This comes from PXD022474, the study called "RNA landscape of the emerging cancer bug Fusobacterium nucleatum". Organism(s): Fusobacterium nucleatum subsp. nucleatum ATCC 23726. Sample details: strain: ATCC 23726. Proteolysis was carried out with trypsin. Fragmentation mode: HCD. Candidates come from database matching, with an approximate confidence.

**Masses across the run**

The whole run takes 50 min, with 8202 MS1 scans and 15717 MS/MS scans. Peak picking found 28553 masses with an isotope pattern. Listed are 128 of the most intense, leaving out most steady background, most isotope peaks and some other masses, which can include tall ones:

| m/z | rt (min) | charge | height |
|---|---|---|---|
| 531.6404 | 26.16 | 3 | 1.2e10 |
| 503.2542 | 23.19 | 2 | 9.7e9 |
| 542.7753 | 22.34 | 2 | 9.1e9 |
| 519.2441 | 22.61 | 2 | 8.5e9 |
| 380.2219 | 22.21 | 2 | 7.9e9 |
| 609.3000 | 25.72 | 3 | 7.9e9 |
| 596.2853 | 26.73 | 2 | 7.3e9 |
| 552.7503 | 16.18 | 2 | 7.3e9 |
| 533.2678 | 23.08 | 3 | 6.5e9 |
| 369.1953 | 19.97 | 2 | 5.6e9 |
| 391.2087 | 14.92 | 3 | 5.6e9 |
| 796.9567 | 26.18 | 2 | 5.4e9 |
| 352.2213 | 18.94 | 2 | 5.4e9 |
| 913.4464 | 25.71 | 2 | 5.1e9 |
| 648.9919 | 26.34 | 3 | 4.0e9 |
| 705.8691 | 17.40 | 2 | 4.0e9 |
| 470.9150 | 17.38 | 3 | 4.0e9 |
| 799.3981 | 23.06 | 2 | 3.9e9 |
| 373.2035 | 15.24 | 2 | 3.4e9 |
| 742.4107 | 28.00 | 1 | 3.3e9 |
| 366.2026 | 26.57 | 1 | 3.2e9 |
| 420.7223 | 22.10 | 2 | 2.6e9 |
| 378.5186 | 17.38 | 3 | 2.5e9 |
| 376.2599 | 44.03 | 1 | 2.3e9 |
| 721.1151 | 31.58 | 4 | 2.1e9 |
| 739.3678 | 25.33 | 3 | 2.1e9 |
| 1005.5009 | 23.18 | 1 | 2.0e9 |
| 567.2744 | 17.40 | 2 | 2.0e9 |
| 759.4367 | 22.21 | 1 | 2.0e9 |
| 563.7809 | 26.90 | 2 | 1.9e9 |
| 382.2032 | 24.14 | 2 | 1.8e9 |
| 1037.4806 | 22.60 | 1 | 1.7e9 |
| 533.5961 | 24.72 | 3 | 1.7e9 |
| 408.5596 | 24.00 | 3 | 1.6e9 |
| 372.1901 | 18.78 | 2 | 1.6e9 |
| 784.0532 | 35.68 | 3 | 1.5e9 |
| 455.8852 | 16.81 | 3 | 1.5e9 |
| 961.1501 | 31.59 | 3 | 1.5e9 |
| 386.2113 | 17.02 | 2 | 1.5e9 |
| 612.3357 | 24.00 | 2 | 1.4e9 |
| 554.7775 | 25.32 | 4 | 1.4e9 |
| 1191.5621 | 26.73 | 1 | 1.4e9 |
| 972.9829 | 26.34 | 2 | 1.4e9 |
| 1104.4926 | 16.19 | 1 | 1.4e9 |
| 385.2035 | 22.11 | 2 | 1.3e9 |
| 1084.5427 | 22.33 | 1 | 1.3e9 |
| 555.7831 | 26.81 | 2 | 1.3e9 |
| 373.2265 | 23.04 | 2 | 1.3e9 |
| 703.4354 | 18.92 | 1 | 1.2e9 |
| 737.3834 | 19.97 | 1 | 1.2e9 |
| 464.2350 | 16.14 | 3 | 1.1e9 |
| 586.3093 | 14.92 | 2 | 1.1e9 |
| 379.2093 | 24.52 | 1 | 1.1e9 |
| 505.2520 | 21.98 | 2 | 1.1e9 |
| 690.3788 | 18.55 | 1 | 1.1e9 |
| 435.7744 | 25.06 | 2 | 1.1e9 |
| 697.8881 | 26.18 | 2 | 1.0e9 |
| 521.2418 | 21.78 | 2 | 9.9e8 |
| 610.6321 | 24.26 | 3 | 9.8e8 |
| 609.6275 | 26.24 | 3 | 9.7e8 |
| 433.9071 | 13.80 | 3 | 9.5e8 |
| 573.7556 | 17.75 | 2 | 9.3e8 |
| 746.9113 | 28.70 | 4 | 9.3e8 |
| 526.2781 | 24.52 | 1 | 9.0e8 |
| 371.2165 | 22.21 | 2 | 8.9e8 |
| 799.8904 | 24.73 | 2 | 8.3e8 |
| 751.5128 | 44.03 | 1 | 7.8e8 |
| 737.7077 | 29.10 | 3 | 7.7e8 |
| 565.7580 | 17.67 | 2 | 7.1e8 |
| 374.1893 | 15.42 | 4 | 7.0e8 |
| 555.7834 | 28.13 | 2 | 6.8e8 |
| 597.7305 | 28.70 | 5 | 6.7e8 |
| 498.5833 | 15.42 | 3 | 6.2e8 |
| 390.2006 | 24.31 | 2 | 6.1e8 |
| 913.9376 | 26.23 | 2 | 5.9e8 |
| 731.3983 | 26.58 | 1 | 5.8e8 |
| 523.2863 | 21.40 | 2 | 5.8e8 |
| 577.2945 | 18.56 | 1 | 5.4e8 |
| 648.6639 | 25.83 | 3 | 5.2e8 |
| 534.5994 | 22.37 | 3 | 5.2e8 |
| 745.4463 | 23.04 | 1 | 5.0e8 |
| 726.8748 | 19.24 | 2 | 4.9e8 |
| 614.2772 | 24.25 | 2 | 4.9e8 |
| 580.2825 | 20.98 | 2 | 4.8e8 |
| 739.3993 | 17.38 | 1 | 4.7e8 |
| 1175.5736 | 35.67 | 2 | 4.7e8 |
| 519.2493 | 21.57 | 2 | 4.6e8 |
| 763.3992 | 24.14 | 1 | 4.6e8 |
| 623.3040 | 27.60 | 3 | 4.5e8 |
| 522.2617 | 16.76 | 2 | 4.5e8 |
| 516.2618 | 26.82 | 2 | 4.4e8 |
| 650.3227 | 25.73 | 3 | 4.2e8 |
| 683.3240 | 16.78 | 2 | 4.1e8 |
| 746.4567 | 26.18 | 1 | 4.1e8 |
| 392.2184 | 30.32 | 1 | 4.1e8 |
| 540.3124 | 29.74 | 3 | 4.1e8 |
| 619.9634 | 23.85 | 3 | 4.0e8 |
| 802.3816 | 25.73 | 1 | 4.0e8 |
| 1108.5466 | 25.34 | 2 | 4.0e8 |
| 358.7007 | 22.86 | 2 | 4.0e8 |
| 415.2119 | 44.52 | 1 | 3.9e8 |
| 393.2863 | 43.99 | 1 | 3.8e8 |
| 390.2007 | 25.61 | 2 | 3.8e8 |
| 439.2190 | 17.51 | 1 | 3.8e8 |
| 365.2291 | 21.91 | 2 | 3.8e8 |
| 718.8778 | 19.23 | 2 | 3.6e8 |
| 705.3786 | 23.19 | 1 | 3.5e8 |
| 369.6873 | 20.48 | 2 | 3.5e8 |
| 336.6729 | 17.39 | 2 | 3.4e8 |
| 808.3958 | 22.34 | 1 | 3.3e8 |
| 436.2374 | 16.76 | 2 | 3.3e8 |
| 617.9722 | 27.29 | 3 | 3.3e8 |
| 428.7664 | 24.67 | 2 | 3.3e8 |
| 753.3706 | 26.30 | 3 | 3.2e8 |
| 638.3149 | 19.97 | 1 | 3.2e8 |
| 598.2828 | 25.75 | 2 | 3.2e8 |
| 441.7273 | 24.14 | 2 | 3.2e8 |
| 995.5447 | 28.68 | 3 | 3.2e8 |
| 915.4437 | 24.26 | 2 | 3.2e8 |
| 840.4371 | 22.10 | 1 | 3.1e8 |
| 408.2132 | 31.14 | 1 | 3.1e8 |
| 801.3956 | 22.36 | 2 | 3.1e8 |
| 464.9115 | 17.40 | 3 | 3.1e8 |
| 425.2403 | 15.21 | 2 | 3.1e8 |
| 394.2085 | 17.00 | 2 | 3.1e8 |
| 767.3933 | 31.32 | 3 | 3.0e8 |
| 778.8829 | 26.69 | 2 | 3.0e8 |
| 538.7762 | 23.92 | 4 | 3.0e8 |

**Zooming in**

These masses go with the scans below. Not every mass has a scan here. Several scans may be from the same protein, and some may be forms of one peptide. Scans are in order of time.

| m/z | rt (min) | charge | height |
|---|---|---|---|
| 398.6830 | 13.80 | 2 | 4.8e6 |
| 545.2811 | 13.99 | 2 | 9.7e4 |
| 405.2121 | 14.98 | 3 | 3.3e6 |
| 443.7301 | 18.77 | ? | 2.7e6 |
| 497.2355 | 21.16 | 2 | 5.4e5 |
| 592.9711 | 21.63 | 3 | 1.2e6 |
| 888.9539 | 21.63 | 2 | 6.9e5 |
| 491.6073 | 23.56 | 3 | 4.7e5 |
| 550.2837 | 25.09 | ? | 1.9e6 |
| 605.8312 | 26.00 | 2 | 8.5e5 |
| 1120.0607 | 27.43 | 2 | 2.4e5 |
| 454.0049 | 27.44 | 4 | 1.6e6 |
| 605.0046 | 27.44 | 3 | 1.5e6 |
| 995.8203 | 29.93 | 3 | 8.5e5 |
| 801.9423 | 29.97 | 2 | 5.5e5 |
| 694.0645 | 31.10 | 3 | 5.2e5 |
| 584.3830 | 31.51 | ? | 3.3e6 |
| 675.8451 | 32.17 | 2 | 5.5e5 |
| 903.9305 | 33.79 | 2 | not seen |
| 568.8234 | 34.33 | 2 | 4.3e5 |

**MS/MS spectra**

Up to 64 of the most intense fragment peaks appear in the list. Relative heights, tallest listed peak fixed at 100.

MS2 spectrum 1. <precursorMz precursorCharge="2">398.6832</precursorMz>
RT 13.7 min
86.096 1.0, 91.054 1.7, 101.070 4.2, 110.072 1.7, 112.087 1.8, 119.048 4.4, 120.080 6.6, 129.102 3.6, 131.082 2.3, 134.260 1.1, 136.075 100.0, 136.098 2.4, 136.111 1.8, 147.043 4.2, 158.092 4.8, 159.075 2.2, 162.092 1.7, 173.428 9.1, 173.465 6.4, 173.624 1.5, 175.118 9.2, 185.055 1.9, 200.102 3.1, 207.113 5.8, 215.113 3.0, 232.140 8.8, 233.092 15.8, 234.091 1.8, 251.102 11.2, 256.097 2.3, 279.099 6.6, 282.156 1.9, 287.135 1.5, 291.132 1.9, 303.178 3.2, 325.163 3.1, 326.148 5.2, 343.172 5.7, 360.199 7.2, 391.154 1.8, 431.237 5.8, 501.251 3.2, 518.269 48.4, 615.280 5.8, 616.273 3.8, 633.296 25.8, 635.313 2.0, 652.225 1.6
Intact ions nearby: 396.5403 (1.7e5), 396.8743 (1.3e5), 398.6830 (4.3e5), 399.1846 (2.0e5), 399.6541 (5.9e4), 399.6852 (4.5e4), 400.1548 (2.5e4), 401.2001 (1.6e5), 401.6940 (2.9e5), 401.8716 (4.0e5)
Fragment ions: y1 +R 175.118, y2 +G 232.140, y3 +Q 360.199, y4 +A 431.237, y5 +S 518.269, y6 +D 633.296, b2 +YD 279.099, y1-NH3 158.092, y2-NH3 215.113, y3-NH3 343.172, y6-H2O 615.280, y6-NH3 616.273, a2 251.102, internal-SA-CO 131.082, internal-SA 159.075, internal-AQ 200.102, internal-SAQ 287.135, Q immonium 101.070, R-NH3 immonium 112.087, Y immonium 136.075
Assignment: YDSAQGR
Confidence in the match: 0.99

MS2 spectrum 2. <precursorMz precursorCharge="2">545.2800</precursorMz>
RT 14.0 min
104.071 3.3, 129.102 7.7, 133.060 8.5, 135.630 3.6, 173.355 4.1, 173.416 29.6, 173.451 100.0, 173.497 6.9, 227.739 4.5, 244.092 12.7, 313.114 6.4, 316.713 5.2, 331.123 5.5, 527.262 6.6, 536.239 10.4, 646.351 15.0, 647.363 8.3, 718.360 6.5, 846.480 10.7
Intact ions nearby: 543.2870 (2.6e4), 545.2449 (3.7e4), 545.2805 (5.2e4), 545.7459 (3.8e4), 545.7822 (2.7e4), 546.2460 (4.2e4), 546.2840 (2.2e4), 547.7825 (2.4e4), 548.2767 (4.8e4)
Fragment ions: none
Assignment: unassigned

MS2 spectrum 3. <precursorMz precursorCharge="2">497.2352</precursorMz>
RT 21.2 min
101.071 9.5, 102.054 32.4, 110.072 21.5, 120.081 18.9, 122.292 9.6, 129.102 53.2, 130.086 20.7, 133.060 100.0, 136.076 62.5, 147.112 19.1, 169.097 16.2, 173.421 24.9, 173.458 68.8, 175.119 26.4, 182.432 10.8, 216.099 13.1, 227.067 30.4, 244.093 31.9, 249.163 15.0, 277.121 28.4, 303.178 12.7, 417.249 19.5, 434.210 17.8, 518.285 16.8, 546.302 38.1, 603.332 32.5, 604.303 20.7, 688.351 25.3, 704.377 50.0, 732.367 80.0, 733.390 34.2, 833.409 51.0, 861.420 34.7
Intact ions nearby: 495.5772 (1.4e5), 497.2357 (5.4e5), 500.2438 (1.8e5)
Fragment ions: y1 +N 133.060, b4 546.302, b5 +G 603.332, b6 +E 732.367, b7 +E 861.420, y2-H2O 244.093, a6 704.377, a7 833.409, E immonium 102.054, F immonium 120.081
Assignment: RIFEGEEN
Confidence in the match: 0.95

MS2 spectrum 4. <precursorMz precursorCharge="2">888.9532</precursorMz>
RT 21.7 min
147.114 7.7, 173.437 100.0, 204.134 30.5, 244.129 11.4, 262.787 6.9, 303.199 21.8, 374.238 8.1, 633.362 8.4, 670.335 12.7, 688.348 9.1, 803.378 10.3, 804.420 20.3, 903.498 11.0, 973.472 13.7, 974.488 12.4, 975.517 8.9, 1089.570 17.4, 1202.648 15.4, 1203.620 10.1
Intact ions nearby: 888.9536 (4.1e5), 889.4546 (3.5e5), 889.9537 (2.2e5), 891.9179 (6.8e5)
Fragment ions: y1 +K 147.114, y2 +G 204.134, y3 +V 303.199, y4 +A 374.238, y7 +STA 633.362, y9 +GN 804.420, y10 +V 903.498, y12 +DA 1089.570, y13 +L 1202.648, b6 688.348, b7 +D 803.378, b9 +AV 973.472, b6-H2O 670.335, internal-DK 244.129
Assignment: ETTDKLDAVGNSTAAVGK
Confidence in the match: 0.99

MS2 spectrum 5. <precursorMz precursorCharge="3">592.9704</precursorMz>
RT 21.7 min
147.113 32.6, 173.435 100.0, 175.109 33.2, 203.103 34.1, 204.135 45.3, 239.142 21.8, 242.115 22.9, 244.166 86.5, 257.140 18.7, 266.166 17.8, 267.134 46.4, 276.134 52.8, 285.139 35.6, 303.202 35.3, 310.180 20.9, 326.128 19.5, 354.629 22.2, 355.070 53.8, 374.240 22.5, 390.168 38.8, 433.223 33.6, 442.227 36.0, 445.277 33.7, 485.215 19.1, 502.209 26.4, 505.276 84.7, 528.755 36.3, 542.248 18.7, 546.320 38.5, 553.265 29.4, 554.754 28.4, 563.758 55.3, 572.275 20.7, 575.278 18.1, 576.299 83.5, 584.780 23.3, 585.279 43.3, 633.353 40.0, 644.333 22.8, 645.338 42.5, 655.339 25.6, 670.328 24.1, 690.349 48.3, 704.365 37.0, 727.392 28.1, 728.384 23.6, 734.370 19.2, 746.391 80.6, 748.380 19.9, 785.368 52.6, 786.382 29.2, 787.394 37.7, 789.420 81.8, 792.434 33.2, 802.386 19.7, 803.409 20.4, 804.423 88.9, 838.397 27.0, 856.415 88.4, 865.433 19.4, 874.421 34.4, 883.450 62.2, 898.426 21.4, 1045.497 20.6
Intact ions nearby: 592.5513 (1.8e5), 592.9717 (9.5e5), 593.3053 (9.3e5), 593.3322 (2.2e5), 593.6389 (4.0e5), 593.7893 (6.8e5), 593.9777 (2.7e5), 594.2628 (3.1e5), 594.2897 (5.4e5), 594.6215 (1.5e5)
The same neutral mass as scan 4, in a different charge state and at about the same time. Shared peaks include that scan's y1, y2, y3, y4, y7 and y9.
Fragment ions: y1 +K 147.113, y2 +G 204.135, y3 +V 303.202, y4 +A 374.240, y5 +A 445.277, y6 +T 546.320, y7 +S 633.353, y9 +GN 804.423, b5 575.278, b8 +LDA 874.421, b16²⁺ 787.394, b6-H2O 670.328, b7-H2O 785.368, b8-H2O 856.415, a2 203.103
Assignment: ETTDKLDAVGNSTAAVGK
Confidence in the match: 0.99

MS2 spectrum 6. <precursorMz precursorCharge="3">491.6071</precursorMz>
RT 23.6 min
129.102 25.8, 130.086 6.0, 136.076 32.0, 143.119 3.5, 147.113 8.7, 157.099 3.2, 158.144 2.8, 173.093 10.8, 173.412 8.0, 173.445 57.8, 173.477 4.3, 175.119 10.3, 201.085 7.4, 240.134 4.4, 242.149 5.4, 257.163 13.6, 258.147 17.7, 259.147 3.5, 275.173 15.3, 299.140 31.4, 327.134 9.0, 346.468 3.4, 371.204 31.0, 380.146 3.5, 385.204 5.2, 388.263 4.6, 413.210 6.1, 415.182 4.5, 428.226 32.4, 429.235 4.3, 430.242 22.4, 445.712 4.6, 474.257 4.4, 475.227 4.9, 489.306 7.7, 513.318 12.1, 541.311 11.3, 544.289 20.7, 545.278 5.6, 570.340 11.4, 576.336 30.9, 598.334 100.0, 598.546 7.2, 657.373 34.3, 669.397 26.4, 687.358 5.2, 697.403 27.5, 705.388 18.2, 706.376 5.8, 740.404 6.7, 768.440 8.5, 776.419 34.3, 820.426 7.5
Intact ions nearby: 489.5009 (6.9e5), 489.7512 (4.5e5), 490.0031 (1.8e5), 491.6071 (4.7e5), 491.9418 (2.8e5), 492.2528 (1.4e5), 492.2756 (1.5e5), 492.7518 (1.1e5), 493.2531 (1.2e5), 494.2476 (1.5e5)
Fragment ions: y1 +K 147.113, y2 +Q 275.173, y3 +I 388.263, y4 +T 489.306, y5 +S 576.336, y6 +E 705.388, y7 +A 776.419, b3 +RVN[+0.9840] 371.204, b4 +G 428.226, b5 +I 541.311, b6 +G 598.334, b7 +V 697.403, b8 +A 768.440, y1-H2O 129.102, y1-NH3 130.086, y2-H2O 257.163, y2-NH3 258.147, y8-H2O²⁺ 429.235, a5 513.318, a6 570.340, internal-GV 157.099, internal-IQ 242.149
Assignment: RVN[+0.9840]GIGVAESTIQK
Confidence in the match: 0.90

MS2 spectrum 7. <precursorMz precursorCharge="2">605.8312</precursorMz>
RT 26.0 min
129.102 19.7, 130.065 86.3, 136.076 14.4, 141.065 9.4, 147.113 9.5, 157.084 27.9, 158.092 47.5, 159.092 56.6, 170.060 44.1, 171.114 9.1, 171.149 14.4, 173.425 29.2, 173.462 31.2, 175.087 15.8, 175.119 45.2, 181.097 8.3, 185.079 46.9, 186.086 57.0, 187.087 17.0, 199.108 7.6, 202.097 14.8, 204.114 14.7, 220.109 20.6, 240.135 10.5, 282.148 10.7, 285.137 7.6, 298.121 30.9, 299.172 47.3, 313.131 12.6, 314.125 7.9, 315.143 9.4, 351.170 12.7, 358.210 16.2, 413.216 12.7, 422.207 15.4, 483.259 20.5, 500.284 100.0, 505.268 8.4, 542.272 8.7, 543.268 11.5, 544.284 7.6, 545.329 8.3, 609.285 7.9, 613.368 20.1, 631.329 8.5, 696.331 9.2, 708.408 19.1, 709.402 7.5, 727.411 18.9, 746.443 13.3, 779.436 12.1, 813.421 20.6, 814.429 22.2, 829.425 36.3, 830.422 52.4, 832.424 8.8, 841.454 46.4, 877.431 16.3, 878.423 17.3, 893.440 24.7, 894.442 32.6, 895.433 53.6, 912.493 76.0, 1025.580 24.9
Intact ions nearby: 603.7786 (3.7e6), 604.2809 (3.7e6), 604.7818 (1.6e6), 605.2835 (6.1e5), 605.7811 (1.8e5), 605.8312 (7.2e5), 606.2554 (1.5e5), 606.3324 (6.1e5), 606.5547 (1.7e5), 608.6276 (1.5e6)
Fragment ions: y1 +R 175.119, y4 +PID 500.284, y5 +I 613.368, y6 +N 727.411, y7 +N 841.454, y8 +A 912.493, y9 +L 1025.580, b2 +NA 186.086, b3 +L 299.172, y4-NH3 483.259, y6-H2O 709.402, b3-NH3 282.148, a2 158.092, internal-LANN 413.216
Assignment: NALANNIPIDR
Confidence in the match: 0.99

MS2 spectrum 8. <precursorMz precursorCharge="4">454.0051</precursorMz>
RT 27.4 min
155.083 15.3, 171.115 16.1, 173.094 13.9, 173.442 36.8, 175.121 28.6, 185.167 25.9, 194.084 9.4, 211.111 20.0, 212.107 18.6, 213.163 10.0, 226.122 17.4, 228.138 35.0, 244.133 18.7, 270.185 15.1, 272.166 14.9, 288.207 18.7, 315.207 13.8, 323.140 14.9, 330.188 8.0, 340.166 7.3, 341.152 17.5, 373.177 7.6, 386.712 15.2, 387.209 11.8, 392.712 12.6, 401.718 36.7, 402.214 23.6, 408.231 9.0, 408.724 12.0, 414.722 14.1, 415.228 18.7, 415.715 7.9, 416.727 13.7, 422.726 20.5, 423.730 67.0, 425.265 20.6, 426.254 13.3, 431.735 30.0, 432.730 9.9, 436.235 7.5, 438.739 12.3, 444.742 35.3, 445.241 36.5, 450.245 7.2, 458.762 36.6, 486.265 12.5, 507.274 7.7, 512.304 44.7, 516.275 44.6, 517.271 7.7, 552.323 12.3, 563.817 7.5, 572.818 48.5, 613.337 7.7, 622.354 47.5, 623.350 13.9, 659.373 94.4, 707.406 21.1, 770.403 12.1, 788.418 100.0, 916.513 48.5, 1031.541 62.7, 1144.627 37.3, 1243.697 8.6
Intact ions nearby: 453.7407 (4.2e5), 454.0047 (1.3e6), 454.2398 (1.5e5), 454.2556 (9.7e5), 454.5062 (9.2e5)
Fragment ions: y1 +R 175.121, y2 +L 288.207, y3 +H 425.265, y4 +S 512.304, y5 +F 659.373, y5²⁺ 330.188, y6 +E 788.418, y7 +K 916.513, y7²⁺ 458.762, y8 +D 1031.541, y8²⁺ 516.275, y9 +L 1144.627, y9²⁺ 572.818, y10 +V 1243.697, y10²⁺ 622.354, y12²⁺ +GI 707.406, b2 +VQ 228.138, y6-H2O 770.403, y7-NH3²⁺ 450.245, y8-H2O²⁺ 507.274, y9-H2O²⁺ 563.817, b2-NH3 211.111, b6-H2O 552.323, internal-AT-H2O 155.083, internal-GI 171.115, internal-AT 173.094, internal-IV-CO 185.167, internal-IV 213.163, internal-DK 244.133, internal-GIV 270.185, internal-TGI 272.166, internal-DKE 373.177, internal-LDKE 486.265
Assignment: VQATGIVLDKEFSHLR
Confidence in the match: 0.99

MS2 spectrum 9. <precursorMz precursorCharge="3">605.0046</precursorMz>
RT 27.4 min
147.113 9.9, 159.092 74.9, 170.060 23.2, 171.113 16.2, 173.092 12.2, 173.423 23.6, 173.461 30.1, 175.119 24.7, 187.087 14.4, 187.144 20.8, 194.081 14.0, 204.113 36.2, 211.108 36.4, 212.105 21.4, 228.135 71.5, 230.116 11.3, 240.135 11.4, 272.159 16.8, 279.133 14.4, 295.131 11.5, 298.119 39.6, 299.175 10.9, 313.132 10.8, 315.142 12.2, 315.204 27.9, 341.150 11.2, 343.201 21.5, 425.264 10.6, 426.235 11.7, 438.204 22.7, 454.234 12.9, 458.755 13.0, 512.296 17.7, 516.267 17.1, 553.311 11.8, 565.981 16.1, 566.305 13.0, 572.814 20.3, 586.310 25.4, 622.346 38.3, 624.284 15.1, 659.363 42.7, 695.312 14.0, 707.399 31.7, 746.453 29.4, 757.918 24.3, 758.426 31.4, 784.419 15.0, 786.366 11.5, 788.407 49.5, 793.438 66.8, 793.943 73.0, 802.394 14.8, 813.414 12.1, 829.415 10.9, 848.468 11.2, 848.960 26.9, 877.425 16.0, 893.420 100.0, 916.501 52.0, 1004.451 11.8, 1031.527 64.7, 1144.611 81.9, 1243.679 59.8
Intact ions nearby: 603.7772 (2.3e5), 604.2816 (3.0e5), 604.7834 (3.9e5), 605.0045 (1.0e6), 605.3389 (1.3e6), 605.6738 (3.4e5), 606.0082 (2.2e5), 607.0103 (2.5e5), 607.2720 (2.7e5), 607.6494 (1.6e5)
Same neutral mass as scan 8, at another charge and at about the same time. Recurring here: scan 8's y7²⁺, y8, y8²⁺, y9, y9²⁺, y10, y10²⁺ and y12²⁺.
Fragment ions: y1 +R 175.119, y3 +HL 425.264, y4 +S 512.296, y5 +F 659.363, y6 +E 788.407, y7 +K 916.501, y7²⁺ 458.755, y8 +D 1031.527, y8²⁺ 516.267, y9 +L 1144.611, y9²⁺ 572.814, y10 +V 1243.679, y10²⁺ 622.346, y12²⁺ +GI 707.399, y13²⁺ +T 757.918, y14²⁺ +A 793.438, b2 +VQ 228.135, b3 +A 299.175, y15-H2O²⁺ 848.468, y15-NH3²⁺ 848.960, b2-NH3 211.108, internal-GI 171.113, internal-AT 173.092, internal-ATG-H2O 212.105, internal-ATG 230.116, internal-TGI 272.159, y13²⁺ 13C 758.426, y14²⁺ 13C 793.943
Assignment: VQATGIVLDKEFSHLR
Confidence in the match: 0.99

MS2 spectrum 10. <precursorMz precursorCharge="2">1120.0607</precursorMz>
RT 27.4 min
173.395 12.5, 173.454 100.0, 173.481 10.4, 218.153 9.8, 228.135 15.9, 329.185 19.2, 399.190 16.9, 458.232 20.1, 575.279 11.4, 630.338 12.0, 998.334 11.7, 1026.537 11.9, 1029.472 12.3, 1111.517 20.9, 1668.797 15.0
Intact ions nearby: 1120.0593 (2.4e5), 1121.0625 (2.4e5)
Fragment ions: y2 +AK 218.153, y10 1111.517, y17 1668.797, b2 +IN 228.135, b3 +T 329.185, b4 +E 458.232
Assignment: INTEISGGSGVITGNYTVEEAK
Confidence in the match: 0.90

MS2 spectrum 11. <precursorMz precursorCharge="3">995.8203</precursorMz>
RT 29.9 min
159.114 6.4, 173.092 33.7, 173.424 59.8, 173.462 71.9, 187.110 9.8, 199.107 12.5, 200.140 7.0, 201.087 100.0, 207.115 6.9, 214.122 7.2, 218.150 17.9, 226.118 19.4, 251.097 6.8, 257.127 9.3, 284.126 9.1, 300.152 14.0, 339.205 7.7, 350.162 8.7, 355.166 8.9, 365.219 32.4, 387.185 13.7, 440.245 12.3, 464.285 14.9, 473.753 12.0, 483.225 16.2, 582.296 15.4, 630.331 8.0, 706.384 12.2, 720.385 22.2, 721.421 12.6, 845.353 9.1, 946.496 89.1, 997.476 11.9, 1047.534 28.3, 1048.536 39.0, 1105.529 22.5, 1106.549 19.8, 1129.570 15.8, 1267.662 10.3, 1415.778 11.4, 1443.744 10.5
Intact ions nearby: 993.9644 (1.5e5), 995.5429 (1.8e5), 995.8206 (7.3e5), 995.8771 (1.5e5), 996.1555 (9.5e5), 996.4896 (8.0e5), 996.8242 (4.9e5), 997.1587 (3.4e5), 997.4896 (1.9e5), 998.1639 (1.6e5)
Fragment ions: y2 +AK 218.150, y3 +F 365.219, y4 +V 464.285, y9 946.496, y9²⁺ 473.753, y10 +T 1047.534, b2 +AE 201.087, b3 +V 300.152, b4 +S 387.185, b10 1105.529, b13 +PQI 1443.744, y2-H2O 200.140, a2 173.092, internal-TP 199.107, internal-PQ 226.118, internal-PQI 339.205
Assignment: AEVSYDNLGRPQISFNM[+15.9949]TPEGAQVFAK
Confidence in the match: 0.90

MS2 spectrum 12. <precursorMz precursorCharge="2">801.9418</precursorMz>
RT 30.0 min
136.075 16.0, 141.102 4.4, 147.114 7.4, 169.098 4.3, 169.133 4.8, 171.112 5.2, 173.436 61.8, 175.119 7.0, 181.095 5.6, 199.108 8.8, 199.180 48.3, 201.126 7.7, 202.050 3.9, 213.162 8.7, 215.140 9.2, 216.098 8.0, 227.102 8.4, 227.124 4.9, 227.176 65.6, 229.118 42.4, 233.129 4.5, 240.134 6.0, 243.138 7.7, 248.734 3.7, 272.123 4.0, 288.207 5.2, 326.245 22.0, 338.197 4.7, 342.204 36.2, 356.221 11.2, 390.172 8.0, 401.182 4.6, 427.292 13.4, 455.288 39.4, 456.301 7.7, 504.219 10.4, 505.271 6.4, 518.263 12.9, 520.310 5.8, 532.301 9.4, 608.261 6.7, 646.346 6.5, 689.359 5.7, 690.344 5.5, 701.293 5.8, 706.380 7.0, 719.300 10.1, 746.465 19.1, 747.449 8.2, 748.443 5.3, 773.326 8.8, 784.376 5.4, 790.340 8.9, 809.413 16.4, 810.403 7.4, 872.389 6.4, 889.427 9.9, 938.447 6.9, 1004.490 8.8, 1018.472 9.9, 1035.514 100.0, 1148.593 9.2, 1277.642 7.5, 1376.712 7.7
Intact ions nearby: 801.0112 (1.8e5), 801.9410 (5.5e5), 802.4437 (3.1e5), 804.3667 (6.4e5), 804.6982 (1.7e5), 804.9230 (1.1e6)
Fragment ions: y1 +K 147.114, y5 532.301, y6 +N 646.346, y7 +Y 809.413, y8 +E 938.447, y9 +P 1035.514, y9²⁺ 518.263, y10 +I 1148.593, y11 +E 1277.642, y12 +V 1376.712, b2 +II 227.176, b3 +V 326.245, b4 +E 455.288, y9-NH3 1018.472, a2 199.180, a4 427.292, internal-AV 171.112, internal-PE-CO 199.108, internal-IV 213.162, internal-SQ 216.098, internal-PE 227.102, internal-VE 229.118, internal-IVE 342.204, internal-NSQA 401.182, internal-PEYNSQ 719.300, Y immonium 136.075
Assignment: IIVEIPEYNSQAVK
Confidence in the match: 0.99

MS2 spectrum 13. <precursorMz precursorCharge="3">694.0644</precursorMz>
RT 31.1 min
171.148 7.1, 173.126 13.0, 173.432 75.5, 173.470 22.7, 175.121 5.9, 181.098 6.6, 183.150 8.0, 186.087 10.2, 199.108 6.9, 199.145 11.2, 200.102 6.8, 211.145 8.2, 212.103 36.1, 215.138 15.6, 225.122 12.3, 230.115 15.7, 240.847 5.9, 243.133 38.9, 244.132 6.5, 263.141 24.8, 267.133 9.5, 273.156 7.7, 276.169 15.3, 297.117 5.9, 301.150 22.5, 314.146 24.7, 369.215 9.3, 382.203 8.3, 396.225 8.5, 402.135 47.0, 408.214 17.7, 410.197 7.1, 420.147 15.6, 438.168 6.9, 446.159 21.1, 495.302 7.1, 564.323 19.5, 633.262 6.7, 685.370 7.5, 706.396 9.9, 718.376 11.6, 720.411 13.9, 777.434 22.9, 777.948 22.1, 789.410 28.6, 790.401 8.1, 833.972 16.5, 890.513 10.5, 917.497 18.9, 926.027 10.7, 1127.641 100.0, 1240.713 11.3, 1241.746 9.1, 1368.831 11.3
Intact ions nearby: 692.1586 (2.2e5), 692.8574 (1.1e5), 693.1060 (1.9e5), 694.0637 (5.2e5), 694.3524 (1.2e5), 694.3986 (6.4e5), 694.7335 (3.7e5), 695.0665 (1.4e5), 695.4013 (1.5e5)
Fragment ions: y1 +R 175.121, y2 +T 276.169, y6 718.376, y7 +A 789.410, y8 +K 917.497, y10 +PI 1127.641, y10²⁺ 564.323, y11 +L 1240.713, y14²⁺ +AGA 720.411, y15²⁺ +N 777.434, y16²⁺ +L 833.972, y17²⁺ +L 890.513, y18²⁺ +A 926.027, b3 +GTA 230.115, b4 +A 301.150, b3-H2O 212.103, b5-H2O 396.225, a4 273.156, internal-LP-CO 183.150, internal-NA 186.087, internal-AGA 200.102, internal-LP 211.145, internal-EI-CO 215.138, internal-EI-H2O 225.122, internal-EI 243.133, internal-NAGA 314.146
Assignment: GTAALLNAGALPIKAEIAETR
Confidence in the match: 0.99

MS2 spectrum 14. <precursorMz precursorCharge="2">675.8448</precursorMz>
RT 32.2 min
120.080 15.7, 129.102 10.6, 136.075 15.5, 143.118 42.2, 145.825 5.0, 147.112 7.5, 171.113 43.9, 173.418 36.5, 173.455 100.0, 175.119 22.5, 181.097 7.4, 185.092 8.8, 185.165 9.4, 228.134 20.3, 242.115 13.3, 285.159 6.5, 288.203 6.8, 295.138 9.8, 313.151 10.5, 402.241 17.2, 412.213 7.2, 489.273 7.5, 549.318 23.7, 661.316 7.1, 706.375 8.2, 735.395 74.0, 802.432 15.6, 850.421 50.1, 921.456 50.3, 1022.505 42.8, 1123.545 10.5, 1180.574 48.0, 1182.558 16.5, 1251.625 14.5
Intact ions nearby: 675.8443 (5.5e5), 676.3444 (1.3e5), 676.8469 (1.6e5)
Fragment ions: y1 +R 175.119, y2 +I 288.203, y3 +N 402.241, y4 +F 549.318, y5 +W 735.395, y6 +D 850.421, y7 +A 921.456, y8 +T 1022.505, y9 +T 1123.545, y10 +G 1180.574, y11 +A 1251.625, b2 +VA 171.113, b3 +G 228.134, b5-H2O 412.213, a2 143.118, F immonium 120.080
Assignment: VAGTTADWFNIR
Confidence in the match: 0.99

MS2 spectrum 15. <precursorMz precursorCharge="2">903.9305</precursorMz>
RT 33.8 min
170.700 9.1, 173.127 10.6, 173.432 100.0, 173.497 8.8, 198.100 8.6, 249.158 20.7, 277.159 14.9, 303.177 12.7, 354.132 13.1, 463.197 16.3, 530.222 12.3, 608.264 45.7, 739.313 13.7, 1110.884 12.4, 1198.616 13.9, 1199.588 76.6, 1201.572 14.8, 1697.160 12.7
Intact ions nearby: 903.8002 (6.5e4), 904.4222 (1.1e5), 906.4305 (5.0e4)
Fragment ions: none
Assignment: unidentified

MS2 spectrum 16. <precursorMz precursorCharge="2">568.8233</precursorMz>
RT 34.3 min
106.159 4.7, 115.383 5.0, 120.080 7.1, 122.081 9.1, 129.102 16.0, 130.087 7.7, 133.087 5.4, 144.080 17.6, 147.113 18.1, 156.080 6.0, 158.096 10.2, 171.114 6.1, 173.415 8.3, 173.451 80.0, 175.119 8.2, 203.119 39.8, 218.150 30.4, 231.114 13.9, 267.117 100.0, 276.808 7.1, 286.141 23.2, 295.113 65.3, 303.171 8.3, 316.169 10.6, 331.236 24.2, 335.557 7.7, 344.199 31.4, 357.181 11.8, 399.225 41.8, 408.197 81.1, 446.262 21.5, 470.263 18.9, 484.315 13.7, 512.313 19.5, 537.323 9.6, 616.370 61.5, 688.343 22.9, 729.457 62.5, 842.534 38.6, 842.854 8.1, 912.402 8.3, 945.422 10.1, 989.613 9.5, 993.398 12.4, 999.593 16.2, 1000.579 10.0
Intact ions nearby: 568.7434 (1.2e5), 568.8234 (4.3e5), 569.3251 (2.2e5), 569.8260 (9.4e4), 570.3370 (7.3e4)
Fragment ions: y1 +K 147.113, y2 +A 218.150, y3 +I 331.236, y4 +D 446.262, y6 +GI 616.370, y7 +L 729.457, y8 +L 842.534, y9 +F 989.613, b2 +M[+15.9949]F 295.113, b3 +L 408.197, y1-H2O 129.102, y1-NH3 130.087, b2-CH4SO 231.114, b3-CH4SO 344.199, a2 267.117, internal-LG 171.114, internal-GID 286.141, internal-LGID 399.225, F immonium 120.080
Assignment: M[+15.9949]FLLGIDIAK
Confidence in the match: 0.99

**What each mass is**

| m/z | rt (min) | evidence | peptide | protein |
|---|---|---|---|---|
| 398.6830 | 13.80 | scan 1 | YDSAQGR | gap |
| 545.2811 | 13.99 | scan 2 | not assigned | - |
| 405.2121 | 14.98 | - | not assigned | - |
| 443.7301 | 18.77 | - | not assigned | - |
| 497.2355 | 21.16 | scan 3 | RIFEGEEN | Putative alanine racemase (D5RE90) |
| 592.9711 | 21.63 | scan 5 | ETTDKLDAVGNSTAAVGK | hppA |
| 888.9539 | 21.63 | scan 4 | ETTDKLDAVGNSTAAVGK | hppA |
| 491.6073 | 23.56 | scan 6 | RVN[+0.9840]GIGVAESTIQK | secD |
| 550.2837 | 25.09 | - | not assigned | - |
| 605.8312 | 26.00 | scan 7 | NALANNIPIDR | Putative alanine racemase (D5RE90) |
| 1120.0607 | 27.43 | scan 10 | INTEISGGSGVITGNYTVEEAK | secD |
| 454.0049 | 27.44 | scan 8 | VQATGIVLDKEFSHLR | Outer membrane autotransporter barrel domain protein (D5RBA4) |
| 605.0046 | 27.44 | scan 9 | VQATGIVLDKEFSHLR | Outer membrane autotransporter barrel domain protein (D5RBA4) |
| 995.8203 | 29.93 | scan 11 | AEVSYDNLGRPQISFNM[+15.9949]TPEGAQVFAK | secD |
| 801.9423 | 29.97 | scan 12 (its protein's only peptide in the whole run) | IIVEIPEYNSQAVK | Efflux transporter, RND family, MFP subunit (D5RDQ8) (rests on one peptide) |
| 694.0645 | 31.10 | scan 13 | GTAALLNAGALPIKAEIAETR | secD |
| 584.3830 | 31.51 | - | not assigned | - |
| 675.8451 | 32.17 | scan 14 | VAGTTADWFNIR | Outer membrane autotransporter barrel domain protein (D5RBA4) |
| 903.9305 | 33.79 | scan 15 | not assigned | - |
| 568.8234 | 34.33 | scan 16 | M[+15.9949]FLLGIDIAK | Transposase (D5R9Y8) |

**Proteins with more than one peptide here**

- Scans 3 and 7: 2 peptides of Putative alanine racemase (HMPREF0397_1525, D5RE90). These scans cover residues 114-124 and 352-359 of its 359 residues.
- Scans 6, 10, 11 and 13: 4 peptides of Protein translocase subunit SecD (secD, D5RBP1). These scans cover residues 69-82, 135-161 and 185-227 of its 411 residues.
- Scans 8, 9 and 14: 2 peptides of Outer membrane autotransporter barrel domain protein (HMPREF0397_0489, D5RBA4). These scans cover residues 3483-3498 and 3727-3738 of its 3786 residues.